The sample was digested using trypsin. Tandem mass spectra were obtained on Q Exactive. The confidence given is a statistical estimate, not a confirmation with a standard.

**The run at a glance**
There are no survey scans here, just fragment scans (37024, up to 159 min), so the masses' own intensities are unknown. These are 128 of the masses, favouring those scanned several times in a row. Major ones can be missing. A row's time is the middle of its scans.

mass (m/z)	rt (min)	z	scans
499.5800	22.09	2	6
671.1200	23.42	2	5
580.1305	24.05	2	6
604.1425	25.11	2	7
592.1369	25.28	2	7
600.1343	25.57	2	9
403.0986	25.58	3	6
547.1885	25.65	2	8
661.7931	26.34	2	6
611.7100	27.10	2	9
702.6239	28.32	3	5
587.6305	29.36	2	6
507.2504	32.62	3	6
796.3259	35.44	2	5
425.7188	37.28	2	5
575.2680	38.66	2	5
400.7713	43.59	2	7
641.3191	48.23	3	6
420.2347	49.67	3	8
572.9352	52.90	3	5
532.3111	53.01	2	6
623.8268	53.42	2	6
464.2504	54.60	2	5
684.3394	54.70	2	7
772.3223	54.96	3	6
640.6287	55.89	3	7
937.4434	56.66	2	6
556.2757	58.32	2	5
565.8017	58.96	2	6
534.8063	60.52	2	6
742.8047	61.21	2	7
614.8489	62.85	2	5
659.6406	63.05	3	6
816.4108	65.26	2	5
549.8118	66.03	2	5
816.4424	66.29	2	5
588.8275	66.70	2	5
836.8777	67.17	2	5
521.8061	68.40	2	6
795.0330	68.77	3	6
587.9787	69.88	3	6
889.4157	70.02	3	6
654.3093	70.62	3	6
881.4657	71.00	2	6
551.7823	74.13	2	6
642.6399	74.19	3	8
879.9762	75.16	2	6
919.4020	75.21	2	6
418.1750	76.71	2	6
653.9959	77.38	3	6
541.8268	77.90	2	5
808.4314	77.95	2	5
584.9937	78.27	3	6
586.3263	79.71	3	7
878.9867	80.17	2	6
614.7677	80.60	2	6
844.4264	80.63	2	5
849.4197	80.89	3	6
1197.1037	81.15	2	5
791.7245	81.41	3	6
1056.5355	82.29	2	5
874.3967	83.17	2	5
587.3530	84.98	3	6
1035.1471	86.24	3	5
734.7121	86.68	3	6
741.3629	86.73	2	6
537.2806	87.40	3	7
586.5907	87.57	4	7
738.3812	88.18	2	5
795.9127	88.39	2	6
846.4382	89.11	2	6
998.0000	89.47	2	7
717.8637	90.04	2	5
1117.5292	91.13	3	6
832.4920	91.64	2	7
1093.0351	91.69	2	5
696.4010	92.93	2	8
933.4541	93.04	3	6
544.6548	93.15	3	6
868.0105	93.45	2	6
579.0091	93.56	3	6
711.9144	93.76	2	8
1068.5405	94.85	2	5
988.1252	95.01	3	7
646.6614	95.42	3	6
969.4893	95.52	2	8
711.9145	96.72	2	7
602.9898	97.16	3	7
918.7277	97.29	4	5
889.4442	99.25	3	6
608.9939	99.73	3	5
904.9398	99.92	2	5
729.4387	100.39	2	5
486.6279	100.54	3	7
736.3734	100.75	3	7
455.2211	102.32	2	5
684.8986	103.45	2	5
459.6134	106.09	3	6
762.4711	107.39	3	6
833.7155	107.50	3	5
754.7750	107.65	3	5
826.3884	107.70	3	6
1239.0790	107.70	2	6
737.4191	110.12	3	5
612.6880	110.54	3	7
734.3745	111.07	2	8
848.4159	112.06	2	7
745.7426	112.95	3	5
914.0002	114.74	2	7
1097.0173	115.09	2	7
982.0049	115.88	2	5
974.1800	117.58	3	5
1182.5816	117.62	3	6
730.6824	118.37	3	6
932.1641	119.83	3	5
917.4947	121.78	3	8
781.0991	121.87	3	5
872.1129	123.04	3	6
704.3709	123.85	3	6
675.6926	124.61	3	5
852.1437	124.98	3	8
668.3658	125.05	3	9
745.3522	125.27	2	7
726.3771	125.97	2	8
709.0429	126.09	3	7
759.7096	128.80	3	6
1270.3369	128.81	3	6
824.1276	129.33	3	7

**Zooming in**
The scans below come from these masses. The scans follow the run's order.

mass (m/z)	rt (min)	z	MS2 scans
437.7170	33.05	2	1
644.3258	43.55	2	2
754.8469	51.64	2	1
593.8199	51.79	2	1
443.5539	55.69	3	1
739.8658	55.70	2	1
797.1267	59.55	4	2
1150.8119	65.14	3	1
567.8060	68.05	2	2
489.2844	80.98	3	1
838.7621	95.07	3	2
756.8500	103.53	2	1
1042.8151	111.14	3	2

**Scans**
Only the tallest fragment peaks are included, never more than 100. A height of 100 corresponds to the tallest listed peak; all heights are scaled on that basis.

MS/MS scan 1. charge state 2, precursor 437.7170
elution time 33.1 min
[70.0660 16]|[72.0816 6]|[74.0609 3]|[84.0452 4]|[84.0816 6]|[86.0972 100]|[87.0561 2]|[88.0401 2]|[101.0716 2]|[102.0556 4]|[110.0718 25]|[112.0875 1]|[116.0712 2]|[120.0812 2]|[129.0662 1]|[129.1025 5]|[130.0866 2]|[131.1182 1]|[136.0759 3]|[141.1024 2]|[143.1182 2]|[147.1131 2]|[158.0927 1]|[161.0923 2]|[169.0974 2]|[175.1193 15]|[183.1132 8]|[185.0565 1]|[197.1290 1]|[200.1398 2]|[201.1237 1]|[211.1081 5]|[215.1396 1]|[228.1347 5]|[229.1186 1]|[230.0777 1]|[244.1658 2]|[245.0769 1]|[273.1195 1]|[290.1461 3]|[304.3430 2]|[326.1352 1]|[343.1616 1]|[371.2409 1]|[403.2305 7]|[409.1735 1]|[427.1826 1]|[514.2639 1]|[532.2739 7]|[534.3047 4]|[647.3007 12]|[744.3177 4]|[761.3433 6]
Interpretation: LNDELDR
Confidence: high, 99%
Explained peaks: immonium E-H2O 84.0452; immonium L/I 86.0972; immonium N 87.0561; immonium D 88.0401; immonium E 102.0556; immonium R-NH3 112.0875; y1-NH3 158.0927; y1 175.1193; a2 200.1398; LD-CO internal 201.1237; b2-NH3 211.1081; b2 228.1347; LD internal 229.1186; ND internal 230.0777; DE internal 245.0769; y2-NH3 273.1195; y2 290.1461; b3-NH3 326.1352; b3 343.1616; y3 403.2305; y4-H2O 514.2639; y4 532.2739; y5 647.3007; y6-NH3 744.3177; y6 761.3433

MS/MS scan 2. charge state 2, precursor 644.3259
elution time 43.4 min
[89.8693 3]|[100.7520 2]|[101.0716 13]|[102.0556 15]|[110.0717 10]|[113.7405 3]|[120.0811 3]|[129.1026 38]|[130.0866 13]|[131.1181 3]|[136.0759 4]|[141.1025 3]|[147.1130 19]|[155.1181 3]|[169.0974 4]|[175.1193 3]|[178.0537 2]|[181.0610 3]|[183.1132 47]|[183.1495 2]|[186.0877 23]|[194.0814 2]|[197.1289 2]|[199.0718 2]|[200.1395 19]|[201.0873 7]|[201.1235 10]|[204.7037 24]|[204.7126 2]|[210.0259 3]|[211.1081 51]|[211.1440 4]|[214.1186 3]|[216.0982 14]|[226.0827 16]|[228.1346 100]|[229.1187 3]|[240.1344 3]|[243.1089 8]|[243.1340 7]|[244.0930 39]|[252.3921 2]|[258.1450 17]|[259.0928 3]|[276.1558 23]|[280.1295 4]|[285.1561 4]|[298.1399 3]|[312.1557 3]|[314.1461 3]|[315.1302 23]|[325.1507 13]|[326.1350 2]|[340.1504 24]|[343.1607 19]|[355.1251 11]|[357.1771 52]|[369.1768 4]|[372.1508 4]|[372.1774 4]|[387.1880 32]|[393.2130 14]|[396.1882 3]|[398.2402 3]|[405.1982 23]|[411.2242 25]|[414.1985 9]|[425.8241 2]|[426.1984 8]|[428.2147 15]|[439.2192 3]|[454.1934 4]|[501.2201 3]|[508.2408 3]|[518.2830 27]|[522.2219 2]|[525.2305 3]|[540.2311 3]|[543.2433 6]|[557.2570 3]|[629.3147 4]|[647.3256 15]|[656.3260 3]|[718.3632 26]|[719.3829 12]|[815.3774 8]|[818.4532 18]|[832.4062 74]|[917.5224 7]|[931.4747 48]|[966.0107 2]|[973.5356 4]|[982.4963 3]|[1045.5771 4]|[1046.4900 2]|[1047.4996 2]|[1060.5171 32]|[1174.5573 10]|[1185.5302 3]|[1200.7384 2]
Interpretation: LNEVNAEIEEK
Confidence: high, 99%
Explained peaks: immonium E 102.0556; y1-H2O 129.1026; y1-NH3 130.0866; y1 147.1130; NA internal 186.0877; a2 200.1395; AE internal 201.0873; EV-CO internal 201.1235; b2-NH3 211.1081; VN internal 214.1186; NE-CO internal 216.0982; NE-H2O internal 226.0827; b2 228.1346; EV internal 229.1187; EI internal 243.1340; NE internal 244.0930; y2-H2O 258.1450; EE internal 259.0928; y2 276.1558; VNA internal 285.1561; NAE internal 315.1302; NEV-H2O internal 325.1507; b3-NH3 340.1504; NEV internal 343.1607; b3 357.1771; EIE internal 372.1774; y3-H2O 387.1880; y3 405.1982; EVNA internal 414.1985; NAEI internal 428.2147; b4-NH3 439.2192; EIEE internal 501.2201; y4 518.2830; y5-H2O 629.3147; y5 647.3256; y6 718.3632; y7-NH3 815.3774; y7 832.4062; y8 931.4747; y9 1060.5171; y10 1174.5573

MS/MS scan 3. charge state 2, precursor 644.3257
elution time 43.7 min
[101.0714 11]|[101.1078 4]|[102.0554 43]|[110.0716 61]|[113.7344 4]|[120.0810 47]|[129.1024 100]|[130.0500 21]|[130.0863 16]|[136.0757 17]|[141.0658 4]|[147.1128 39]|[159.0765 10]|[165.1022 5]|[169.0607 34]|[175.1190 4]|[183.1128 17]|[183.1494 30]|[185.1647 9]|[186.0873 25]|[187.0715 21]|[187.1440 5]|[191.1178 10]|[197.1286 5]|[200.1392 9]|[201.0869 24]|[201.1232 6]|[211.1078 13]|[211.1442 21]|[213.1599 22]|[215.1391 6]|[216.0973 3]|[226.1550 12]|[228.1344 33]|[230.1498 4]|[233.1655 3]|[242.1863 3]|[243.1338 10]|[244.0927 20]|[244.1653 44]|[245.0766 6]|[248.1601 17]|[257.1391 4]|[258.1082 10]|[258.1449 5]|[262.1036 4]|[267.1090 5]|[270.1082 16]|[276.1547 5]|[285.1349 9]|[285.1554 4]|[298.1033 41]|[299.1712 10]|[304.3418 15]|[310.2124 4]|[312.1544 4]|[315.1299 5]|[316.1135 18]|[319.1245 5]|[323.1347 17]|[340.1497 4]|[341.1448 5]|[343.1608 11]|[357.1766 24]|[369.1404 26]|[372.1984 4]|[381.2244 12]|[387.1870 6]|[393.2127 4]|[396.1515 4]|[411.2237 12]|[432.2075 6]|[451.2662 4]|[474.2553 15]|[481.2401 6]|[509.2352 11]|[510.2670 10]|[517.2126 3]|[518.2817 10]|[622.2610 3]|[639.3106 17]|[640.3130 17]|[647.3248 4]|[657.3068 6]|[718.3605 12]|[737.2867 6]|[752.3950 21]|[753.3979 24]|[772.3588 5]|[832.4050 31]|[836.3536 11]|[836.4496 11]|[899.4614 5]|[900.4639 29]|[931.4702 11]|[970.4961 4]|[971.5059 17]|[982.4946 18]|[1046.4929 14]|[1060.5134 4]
Same precursor as scan 2 and at about the same time. Shared peaks include scan 2's y1, y2, y4, y5, y6, y7, y8 and y9.
Interpretation: LNEVNAEIEEK
Confidence: high, 99%
Explained peaks: immonium K 101.1078; immonium E 102.0554; y1-H2O 129.1024; y1-NH3 130.0863; y1 147.1128; a2 200.1392; b2-NH3 211.1078; b2 228.1344; y2-H2O 258.1449; y2 276.1547; b3-NH3 340.1497; b3 357.1766; y3-H2O 387.1870; y4 518.2817; y5 647.3248; y6 718.3605; y7 832.4050; y8 931.4702; y9 1060.5134
Probable co-eluting peptide: EGEAFLEEHPK (2+), giving b2 187.0715; y2 244.1653; b3 316.1135; y3 381.2244; y4 510.2670; y5 639.3106; y6 752.3950; y7 899.4614; y8 970.4961

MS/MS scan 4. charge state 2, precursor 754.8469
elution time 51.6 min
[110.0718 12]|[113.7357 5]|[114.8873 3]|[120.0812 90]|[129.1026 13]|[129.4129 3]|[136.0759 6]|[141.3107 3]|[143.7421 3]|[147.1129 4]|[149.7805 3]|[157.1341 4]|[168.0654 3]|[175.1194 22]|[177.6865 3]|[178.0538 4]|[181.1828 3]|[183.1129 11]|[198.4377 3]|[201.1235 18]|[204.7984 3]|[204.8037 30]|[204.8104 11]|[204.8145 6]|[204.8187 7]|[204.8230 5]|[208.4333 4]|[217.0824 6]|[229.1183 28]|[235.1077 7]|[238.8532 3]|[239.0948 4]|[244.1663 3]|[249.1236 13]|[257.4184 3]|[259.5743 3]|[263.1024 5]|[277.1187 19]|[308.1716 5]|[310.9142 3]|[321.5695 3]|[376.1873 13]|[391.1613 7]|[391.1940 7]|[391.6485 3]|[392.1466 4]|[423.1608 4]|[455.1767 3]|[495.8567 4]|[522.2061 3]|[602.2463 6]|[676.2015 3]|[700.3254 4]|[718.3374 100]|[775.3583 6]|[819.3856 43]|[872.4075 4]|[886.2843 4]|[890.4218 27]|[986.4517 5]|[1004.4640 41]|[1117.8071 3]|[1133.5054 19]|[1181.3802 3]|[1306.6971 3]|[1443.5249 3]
Interpretation: LDFENATPTESER
Confidence: high, 99%
Explained peaks: immonium F 120.0812; y1 175.1194; a2 201.1235; ES internal 217.0824; b2 229.1183; DF-CO internal 235.1077; FE-CO internal 249.1236; DF internal 263.1024; FE internal 277.1187; b3 376.1873; FEN internal 391.1613; y3 391.1940; DFE internal 392.1466; b5-NH3 602.2463; y6-H2O 700.3254; y6 718.3374; y7 819.3856; y8-H2O 872.4075; y8 890.4218; y9-H2O 986.4517; y9 1004.4640; y10 1133.5054

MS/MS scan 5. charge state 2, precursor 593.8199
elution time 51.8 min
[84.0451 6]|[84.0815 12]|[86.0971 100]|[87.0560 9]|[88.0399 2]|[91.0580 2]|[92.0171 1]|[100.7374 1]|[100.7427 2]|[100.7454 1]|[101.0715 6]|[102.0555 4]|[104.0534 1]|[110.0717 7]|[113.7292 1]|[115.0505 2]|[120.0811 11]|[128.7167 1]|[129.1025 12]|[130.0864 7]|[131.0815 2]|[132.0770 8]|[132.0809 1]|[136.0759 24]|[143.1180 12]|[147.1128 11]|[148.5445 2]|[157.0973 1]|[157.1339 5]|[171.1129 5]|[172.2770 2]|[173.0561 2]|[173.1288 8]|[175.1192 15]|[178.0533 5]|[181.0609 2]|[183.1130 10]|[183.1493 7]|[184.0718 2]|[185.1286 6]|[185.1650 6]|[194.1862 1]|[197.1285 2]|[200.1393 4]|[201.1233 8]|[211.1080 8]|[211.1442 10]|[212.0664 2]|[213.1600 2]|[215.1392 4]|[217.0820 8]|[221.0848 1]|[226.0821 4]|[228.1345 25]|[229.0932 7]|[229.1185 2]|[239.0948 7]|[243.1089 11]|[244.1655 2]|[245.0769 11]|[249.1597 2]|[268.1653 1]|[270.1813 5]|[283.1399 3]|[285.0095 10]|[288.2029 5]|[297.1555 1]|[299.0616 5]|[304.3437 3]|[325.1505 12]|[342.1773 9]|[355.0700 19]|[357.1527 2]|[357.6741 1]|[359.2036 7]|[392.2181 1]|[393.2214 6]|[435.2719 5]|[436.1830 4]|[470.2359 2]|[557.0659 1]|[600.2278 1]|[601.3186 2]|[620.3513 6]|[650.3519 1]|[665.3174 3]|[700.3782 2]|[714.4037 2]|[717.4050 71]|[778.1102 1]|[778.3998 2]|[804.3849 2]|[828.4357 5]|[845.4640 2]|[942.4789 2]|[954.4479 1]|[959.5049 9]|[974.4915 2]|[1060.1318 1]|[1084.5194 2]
Interpretation: LNNQPGQFLR
Confidence: high, 99%
Explained peaks: immonium Q-NH3 84.0451; immonium L/I 86.0971; immonium N 87.0560; immonium Q 101.0715; immonium F 120.0811; y1 175.1192; a2 200.1393; b2-NH3 211.1080; b2 228.1345; NN internal 229.0932; NQ internal 243.1089; QPG internal 283.1399; y2 288.2029; b3-NH3 325.1505; b3 342.1773; NNQ internal 357.1527; y6²⁺ 359.2036; y3 435.2719; b4 470.2359; y5 620.3513; y6-NH3 700.3782; y6 717.4050; y7-NH3 828.4357; y7 845.4640; y8-NH3 942.4789; y8 959.5049

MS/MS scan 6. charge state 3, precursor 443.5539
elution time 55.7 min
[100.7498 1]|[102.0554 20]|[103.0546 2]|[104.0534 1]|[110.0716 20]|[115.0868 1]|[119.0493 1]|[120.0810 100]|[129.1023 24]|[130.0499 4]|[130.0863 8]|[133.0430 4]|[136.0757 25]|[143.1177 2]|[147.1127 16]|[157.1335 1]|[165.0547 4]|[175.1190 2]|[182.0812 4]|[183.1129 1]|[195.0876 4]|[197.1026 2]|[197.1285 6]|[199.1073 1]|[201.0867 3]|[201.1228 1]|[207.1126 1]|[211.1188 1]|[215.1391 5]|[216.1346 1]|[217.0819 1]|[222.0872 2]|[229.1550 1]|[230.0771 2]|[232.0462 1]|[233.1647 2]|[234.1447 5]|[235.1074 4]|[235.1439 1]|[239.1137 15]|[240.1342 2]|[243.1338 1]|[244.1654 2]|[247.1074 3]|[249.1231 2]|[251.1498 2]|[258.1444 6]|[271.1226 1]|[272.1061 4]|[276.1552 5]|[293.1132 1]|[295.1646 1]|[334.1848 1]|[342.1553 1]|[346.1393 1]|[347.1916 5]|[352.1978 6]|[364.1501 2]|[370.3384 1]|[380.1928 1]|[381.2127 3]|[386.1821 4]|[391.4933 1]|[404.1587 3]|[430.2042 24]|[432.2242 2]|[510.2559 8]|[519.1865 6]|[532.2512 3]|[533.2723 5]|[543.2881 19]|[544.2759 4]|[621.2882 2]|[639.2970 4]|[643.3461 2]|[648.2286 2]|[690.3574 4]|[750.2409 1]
Interpretation: GRTDLFEYAEK
Confidence: high, 99%
Explained peaks: immonium E 102.0554; immonium F 120.0810; y1-H2O 129.1023; y1-NH3 130.0863; immonium Y 136.0757; y1 147.1127; b2-NH3 197.1026; AE internal 201.0867; YA-CO internal 207.1126; TD internal 217.0819; YA internal 235.1074; y2-H2O 258.1444; y2 276.1552; EY internal 293.1132; EYA-H2O internal 346.1393; y3 347.1916; EYA internal 364.1501; b4 430.2042; y4 510.2559; b5 543.2881; y5-H2O 621.2882; y5 639.2970; b6 690.3574

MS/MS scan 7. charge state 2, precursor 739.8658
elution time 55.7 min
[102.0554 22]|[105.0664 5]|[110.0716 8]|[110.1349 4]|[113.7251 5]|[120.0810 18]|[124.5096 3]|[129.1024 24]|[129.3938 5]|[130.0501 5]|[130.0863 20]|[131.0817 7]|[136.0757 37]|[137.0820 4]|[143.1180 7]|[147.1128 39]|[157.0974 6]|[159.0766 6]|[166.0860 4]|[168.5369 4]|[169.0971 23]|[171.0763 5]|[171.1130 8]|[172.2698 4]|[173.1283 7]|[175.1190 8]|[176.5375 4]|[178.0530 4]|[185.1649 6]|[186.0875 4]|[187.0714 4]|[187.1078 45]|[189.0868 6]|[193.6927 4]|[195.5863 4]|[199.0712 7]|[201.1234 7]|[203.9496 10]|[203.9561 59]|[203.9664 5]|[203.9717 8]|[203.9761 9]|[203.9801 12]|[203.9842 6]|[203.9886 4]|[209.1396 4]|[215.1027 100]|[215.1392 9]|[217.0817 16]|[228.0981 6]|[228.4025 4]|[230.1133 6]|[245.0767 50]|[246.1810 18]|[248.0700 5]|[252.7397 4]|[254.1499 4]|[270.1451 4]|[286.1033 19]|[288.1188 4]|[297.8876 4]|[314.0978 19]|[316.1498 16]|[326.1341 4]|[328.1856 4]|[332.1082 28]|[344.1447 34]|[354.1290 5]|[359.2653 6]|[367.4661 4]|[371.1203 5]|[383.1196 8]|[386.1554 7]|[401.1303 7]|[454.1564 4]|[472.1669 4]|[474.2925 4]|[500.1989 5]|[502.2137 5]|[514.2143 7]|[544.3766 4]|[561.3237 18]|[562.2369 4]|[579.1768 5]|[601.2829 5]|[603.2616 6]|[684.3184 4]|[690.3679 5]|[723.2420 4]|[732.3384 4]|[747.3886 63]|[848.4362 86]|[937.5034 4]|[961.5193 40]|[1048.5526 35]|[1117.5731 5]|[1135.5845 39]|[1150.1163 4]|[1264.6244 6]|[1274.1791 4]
Interpretation: VDESSLTGESDLVK
Confidence: high, 99%
Explained peaks: immonium E 102.0554; y1-H2O 129.1024; y1-NH3 130.0863; TG-CO internal 131.0817; y1 147.1128; TG internal 159.0766; SL-CO internal 173.1283; GE internal 187.0714; a2 187.1078; ES-CO internal 189.0868; ES-H2O internal 199.0712; SL internal 201.1234; b2 215.1027; LT internal 215.1392; ES internal 217.0817; DE internal 245.0767; y2 246.1810; TGE internal 288.1188; DES-H2O internal 314.0978; a3 316.1498; b3-H2O 326.1341; DLV internal 328.1856; DES internal 332.1082; b3 344.1447; y3 359.2653; y4 474.2925; b5-H2O 500.1989; y5 561.3237; y6 690.3679; b7 732.3384; y7 747.3886; y8 848.4362; y9 961.5193; y10 1048.5526; y11-H2O 1117.5731; y11 1135.5845; y12 1264.6244

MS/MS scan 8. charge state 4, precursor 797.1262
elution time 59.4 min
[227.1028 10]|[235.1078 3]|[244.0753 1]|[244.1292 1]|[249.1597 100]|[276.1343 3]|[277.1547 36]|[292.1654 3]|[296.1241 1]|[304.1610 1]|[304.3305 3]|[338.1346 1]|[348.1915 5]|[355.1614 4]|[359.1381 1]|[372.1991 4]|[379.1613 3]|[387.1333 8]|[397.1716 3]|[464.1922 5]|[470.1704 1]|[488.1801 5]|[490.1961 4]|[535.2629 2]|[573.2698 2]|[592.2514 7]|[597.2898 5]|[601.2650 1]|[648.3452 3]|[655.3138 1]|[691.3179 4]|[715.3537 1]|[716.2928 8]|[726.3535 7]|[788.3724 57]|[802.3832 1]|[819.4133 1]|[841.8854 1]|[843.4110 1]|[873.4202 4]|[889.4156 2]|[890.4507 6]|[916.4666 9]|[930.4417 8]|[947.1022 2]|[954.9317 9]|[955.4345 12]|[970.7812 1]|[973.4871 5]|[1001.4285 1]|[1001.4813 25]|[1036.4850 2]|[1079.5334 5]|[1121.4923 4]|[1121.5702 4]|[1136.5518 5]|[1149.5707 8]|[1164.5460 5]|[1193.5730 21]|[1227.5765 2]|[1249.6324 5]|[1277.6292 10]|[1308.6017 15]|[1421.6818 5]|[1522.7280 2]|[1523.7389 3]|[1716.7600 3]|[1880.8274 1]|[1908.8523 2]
Interpretation: LYASGRPEQFQPEC[+57.0215]TLDGGYKPVQC[+57.0215]ER
Confidence: high, 99%
Explained peaks: PE internal 227.1028; YA internal 235.1078; a2 249.1597; QF internal 276.1343; b2 277.1547; YK internal 292.1654; y2 304.1610; b3 348.1915; PEQ internal 355.1614; ASGR internal 372.1991; YASG internal 379.1613; PEC[+57.0215] internal 387.1333; y3 464.1922; PEC[+57.0215]T internal 488.1801; C[+57.0215]TLD internal 490.1961; y4 592.2514; y10²⁺ 597.2898; PEC[+57.0215]TL internal 601.2650; b6 648.3452; y5 691.3179; PEC[+57.0215]TLD internal 716.2928; y6 788.3724; y14²⁺ 841.8854; y7 916.4666; b16-H2O²⁺ 930.4417; y16²⁺ 954.9317; y16²⁺ 13C 955.4345; y8 1079.5334; a10 1121.5702; y9 1136.5518; b10 1149.5707; y10 1193.5730; a11 1249.6324; b11 1277.6292; y11 1308.6017; y12 1421.6818; y13 1522.7280; y13 13C 1523.7389; y16 1908.8523

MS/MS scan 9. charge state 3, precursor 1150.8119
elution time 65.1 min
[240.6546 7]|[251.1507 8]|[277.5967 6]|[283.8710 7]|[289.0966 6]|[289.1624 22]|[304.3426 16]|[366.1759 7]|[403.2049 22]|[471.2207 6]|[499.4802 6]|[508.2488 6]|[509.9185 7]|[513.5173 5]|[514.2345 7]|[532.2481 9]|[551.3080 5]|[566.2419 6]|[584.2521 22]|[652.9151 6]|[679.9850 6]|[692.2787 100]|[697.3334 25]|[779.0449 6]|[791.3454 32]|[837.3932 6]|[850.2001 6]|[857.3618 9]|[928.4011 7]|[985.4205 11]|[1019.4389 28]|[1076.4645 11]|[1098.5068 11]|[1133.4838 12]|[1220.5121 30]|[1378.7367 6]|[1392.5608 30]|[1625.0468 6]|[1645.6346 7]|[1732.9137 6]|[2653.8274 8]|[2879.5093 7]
Interpretation: IHDSMIC[+57.0215]AGLDQGGIDSC[+57.0215]QGDSGGPMVC[+57.0215]ENGGR
Confidence: high, 99%
Explained peaks: b2 251.1507; C[+57.0215]Q internal 289.0966; y3 289.1624; b3 366.1759; y4 403.2049; y5-H2O 514.2345; y5 532.2481; b5-H2O 566.2419; b5 584.2521; y6 692.2787; b6 697.3334; y7 791.3454; b7 857.3618; b8 928.4011; b9 985.4205; y9 1019.4389; y10 1076.4645; b10 1098.5068; y11 1133.4838; y12 1220.5121; y14 1392.5608

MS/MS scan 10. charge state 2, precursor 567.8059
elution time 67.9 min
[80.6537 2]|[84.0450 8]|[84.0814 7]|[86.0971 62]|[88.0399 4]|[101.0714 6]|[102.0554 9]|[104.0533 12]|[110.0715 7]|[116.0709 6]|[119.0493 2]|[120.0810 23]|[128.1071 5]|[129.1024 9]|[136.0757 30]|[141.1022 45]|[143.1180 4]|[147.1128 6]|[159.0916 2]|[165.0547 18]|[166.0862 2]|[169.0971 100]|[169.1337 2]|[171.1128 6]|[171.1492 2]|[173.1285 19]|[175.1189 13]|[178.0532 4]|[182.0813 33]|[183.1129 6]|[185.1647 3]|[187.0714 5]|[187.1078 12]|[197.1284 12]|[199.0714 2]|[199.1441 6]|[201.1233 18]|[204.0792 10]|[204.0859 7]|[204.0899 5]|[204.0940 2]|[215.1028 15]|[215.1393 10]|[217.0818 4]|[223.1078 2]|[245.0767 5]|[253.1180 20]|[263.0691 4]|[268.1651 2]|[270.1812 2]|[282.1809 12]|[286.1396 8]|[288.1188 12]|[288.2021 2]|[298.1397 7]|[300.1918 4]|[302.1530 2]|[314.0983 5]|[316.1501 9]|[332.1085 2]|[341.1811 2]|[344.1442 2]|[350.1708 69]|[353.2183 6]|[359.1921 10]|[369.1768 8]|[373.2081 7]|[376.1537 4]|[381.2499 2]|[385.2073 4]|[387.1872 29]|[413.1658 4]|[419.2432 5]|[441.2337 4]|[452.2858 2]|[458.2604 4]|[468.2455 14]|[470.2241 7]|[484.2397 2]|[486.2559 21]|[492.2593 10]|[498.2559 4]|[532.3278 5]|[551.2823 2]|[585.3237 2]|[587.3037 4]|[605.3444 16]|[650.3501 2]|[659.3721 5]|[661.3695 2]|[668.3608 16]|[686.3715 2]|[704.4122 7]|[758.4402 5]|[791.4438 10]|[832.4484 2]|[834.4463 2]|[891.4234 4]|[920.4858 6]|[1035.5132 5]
Interpretation: VTDAVVTVPAY
Confidence: high, 99%
Explained peaks: immonium D 88.0399; immonium Y 136.0757; a2 173.1285; y1 182.0813; b2-H2O 183.1129; b2 201.1233; y2 253.1180; VPA internal 268.1651; AVV internal 270.1812; VVT-H2O internal 282.1809; DAV internal 286.1396; TDA internal 288.1188; b3-H2O 298.1397; VVT internal 300.1918; b3 316.1501; y3 350.1708; a4 359.1921; b4-H2O 369.1768; DAVV internal 385.2073; b4 387.1872; a5 458.2604; b5-H2O 468.2455; b5 486.2559; b6 585.3237; b7-H2O 668.3608; b7 686.3715

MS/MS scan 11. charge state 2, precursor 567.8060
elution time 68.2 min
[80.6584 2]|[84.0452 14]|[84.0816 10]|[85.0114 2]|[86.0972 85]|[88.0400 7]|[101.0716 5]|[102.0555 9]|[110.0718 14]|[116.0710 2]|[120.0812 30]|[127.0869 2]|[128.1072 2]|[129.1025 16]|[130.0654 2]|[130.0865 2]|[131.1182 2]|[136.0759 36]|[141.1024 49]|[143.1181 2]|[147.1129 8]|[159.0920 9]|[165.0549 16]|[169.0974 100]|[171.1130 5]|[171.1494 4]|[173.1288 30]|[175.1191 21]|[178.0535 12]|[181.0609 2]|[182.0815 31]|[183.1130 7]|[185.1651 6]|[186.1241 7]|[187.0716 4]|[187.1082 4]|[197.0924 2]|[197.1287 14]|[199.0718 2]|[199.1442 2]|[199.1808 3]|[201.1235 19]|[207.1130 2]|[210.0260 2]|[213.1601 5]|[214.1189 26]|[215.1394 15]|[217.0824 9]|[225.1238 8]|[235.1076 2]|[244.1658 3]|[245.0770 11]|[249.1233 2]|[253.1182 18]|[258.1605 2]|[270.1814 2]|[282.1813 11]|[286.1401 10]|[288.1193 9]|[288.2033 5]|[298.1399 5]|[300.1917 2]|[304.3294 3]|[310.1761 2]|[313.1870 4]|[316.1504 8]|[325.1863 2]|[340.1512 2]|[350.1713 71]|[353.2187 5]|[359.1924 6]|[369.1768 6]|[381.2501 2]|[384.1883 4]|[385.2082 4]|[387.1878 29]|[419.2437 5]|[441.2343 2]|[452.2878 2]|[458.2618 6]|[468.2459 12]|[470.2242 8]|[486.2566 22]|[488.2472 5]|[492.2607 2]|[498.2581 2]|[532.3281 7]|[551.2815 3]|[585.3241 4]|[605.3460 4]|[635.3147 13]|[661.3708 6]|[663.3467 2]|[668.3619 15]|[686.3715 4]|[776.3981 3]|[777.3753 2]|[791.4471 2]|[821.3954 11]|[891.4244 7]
Same precursor as scan 10 and at about the same time. The peaks in common include that scan's b3, b4, b5, b6, b7, y1, y2 and y3.
Interpretation: VTDAVVTVPAY
Confidence: high, 99%
Explained peaks: immonium D 88.0400; immonium Y 136.0759; a2 173.1288; y1 182.0815; b2-H2O 183.1130; b2 201.1235; y2-H2O 235.1076; y2 253.1182; AVV internal 270.1814; VVT-H2O internal 282.1813; DAV internal 286.1401; TDA internal 288.1193; b3-H2O 298.1399; VVT internal 300.1917; b3 316.1504; y3 350.1713; a4 359.1924; b4-H2O 369.1768; DAVV internal 385.2082; b4 387.1878; a5 458.2618; b5-H2O 468.2459; b5 486.2566; b6 585.3241; b7-H2O 668.3619; b7 686.3715

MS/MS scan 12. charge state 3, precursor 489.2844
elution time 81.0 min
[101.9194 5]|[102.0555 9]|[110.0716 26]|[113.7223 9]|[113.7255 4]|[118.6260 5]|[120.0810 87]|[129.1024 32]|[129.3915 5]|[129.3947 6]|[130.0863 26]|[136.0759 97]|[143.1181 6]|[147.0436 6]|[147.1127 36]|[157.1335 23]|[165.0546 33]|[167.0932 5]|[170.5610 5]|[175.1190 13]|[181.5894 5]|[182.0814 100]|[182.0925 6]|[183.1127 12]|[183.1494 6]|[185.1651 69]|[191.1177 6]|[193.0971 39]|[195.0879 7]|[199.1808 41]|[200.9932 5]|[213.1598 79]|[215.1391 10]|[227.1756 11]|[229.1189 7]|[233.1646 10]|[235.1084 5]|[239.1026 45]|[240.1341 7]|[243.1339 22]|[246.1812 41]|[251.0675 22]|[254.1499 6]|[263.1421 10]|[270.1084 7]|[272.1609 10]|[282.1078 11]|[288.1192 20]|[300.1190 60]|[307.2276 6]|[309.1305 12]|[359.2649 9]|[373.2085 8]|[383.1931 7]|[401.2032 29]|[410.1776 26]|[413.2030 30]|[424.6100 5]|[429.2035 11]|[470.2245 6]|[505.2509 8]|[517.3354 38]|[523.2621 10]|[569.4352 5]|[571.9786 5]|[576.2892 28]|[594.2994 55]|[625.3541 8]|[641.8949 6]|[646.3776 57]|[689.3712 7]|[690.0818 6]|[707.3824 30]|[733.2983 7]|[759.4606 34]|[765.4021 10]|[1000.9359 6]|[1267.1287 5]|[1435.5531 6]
Interpretation: GHNTLALLESAIVK
Confidence: high, 99%
Explained peaks: immonium E 102.0555; immonium H 110.0716; y1-H2O 129.1024; y1-NH3 130.0863; y1 147.1127; a2 167.0932; b2 195.0879; y2 246.1812; SAI-H2O internal 254.1499; ESA-H2O internal 270.1084; SAI internal 272.1609; ESA internal 288.1192; b3 309.1305; y3 359.2649; LESA internal 401.2032; b4 410.1776; b5-H2O 505.2509; y5 517.3354; b5 523.2621; b6-H2O 576.2892; b6 594.2994; y6 646.3776; b7-H2O 689.3712; b7 707.3824; y7 759.4606

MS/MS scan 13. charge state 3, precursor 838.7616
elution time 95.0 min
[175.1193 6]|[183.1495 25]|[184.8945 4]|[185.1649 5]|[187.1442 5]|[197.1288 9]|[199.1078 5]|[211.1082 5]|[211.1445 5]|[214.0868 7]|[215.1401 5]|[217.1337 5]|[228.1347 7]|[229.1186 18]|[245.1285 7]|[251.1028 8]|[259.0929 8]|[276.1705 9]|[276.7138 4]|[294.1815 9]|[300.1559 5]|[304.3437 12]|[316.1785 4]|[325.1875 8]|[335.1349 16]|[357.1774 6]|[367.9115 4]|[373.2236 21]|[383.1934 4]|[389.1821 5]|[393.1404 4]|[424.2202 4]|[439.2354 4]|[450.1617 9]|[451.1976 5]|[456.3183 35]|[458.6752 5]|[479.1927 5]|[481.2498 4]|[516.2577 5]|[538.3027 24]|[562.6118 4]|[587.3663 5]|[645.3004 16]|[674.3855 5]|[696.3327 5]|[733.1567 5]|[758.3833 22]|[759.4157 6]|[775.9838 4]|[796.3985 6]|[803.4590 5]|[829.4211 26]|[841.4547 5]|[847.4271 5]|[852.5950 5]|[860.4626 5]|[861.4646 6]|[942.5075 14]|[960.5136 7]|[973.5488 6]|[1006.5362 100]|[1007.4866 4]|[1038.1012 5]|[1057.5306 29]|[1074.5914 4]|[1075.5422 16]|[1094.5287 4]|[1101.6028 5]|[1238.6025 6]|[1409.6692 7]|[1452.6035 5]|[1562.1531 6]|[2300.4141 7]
Interpretation: EPGLHELALDYNGVPLNGSPFKF
Confidence: fairly high, 90%
Explained peaks: PL-CO internal 183.1495; VP internal 197.1288; a2 199.1078; PL internal 211.1445; PF-CO internal 217.1337; LN internal 228.1347; LD internal 229.1186; PF internal 245.1285; y2-H2O 276.1705; y2 294.1815; ALD internal 300.1559; PLN internal 325.1875; YNG internal 335.1349; PFK internal 373.2236; GSPF internal 389.1821; DYN internal 393.1404; b8²⁺ 424.2202; DYNG internal 450.1617; b5-H2O 516.2577; y4 538.3027; b6-H2O 645.3004; b13-H2O²⁺ 696.3327; b7-H2O 758.3833; y7 796.3985; b8-H2O 829.4211; b8 847.4271; b9-H2O 942.5075; b9 960.5136; y9 1006.5362; b10-H2O 1057.5306; b10 1075.5422; b11 1238.6025; b13 1409.6692

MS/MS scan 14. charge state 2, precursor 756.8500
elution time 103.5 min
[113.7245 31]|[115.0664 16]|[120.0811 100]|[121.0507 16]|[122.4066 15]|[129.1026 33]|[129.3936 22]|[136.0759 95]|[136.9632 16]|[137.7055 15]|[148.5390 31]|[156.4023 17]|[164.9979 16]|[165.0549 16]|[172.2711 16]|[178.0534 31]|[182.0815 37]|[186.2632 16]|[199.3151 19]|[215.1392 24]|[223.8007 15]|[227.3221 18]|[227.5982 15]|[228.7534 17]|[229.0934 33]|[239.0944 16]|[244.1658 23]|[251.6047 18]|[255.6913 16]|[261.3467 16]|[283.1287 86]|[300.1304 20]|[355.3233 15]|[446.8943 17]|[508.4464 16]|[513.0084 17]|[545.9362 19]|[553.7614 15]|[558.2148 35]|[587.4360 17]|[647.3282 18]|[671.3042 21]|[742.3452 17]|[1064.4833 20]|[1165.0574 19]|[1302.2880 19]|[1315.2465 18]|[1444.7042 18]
Interpretation: NNAEEIVSEMLTY
Confidence: high, 99%
Explained peaks: immonium Y 136.0759; y1 182.0815; b2 229.0934; y2 283.1287; b3 300.1304; b5 558.2148; b6 671.3042

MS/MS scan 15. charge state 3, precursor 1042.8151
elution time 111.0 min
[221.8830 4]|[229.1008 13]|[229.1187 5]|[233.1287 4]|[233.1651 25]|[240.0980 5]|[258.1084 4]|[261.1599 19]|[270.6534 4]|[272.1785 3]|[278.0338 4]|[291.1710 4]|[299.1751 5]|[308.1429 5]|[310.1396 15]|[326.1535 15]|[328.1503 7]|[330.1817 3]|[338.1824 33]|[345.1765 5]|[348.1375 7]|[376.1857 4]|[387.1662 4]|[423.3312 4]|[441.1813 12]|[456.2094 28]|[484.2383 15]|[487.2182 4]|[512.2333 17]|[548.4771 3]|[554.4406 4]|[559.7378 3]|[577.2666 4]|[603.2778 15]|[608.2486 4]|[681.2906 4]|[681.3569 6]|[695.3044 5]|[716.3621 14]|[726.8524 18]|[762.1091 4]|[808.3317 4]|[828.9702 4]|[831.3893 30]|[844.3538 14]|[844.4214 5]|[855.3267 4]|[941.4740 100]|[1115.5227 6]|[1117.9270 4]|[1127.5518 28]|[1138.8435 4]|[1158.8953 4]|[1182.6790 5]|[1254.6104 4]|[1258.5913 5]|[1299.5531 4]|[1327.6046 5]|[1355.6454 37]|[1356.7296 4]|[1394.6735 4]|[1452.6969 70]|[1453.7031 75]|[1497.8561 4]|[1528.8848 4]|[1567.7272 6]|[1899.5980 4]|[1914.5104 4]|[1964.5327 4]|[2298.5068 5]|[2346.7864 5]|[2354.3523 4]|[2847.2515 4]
Interpretation: FLYDSSMPTEQFIDPPMWPYTLEYR
Confidence: high, 98%
Explained peaks: MP internal 229.1008; ID internal 229.1187; a2 233.1651; EQ-H2O internal 240.0980; EQ internal 258.1084; b2 261.1599; DPP internal 310.1396; PPM internal 326.1535; PTE internal 328.1503; y2 338.1824; FID internal 376.1857; DPPM internal 441.1813; PTEQ internal 456.2094; PPMW internal 512.2333; PTEQF internal 603.2778; y5 681.3569; b6-H2O 695.3044; PTEQFI internal 716.3621; y11²⁺ 726.8524; b7 844.3538; y6 844.4214; y7 941.4740; y8 1127.5518; y9 1258.5913; b11 1299.5531; y10 1355.6454; y11 1452.6969; y11 13C 1453.7031; y12 1567.7272

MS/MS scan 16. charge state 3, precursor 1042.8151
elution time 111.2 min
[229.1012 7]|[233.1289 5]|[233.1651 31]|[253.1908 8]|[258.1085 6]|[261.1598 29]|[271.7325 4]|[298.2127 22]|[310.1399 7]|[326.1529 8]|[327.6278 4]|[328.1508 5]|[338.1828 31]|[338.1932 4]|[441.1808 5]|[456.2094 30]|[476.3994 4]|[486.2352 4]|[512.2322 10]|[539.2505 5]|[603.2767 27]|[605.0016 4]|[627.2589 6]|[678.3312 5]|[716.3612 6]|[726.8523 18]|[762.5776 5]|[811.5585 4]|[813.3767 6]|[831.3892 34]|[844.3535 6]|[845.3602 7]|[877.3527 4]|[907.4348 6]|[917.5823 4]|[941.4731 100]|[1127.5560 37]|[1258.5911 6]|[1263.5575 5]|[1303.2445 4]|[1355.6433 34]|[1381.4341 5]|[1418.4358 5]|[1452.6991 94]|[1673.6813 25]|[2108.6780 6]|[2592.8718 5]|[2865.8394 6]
The same precursor as scan 15 and at about the same time. Shared peaks include scan 15's b7, y2, y7, y8, y9, y10, y11 and y11²⁺.
Interpretation: FLYDSSMPTEQFIDPPMWPYTLEYR
Confidence: fairly high, 90%
Explained peaks: MP internal 229.1012; a2 233.1651; EQ internal 258.1085; b2 261.1598; DPP internal 310.1399; PPM internal 326.1529; PTE internal 328.1508; y2 338.1828; DPPM internal 441.1808; PTEQ internal 456.2094; PPMW internal 512.2322; b4 539.2505; PTEQF internal 603.2767; y10²⁺ 678.3312; PTEQFI internal 716.3612; y11²⁺ 726.8523; b7 844.3535; y7 941.4731; y8 1127.5560; y9 1258.5911; y10 1355.6433; y11 1452.6991

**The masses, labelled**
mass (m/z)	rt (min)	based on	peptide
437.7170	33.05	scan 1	LNDELDR
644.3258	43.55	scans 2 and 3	LNEVNAEIEEK
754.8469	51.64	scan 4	LDFENATPTESER
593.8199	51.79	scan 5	LNNQPGQFLR
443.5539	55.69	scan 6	GRTDLFEYAEK
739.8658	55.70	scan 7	VDESSLTGESDLVK
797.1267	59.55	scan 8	LYASGRPEQFQPEC[+57.0215]TLDGGYKPVQC[+57.0215]ER
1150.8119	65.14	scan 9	IHDSMIC[+57.0215]AGLDQGGIDSC[+57.0215]QGDSGGPMVC[+57.0215]ENGGR
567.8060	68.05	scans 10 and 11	VTDAVVTVPAY
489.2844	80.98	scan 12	GHNTLALLESAIVK
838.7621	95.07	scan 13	EPGLHELALDYNGVPLNGSPFKF
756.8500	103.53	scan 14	NNAEEIVSEMLTY
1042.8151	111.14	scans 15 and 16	FLYDSSMPTEQFIDPPMWPYTLEYR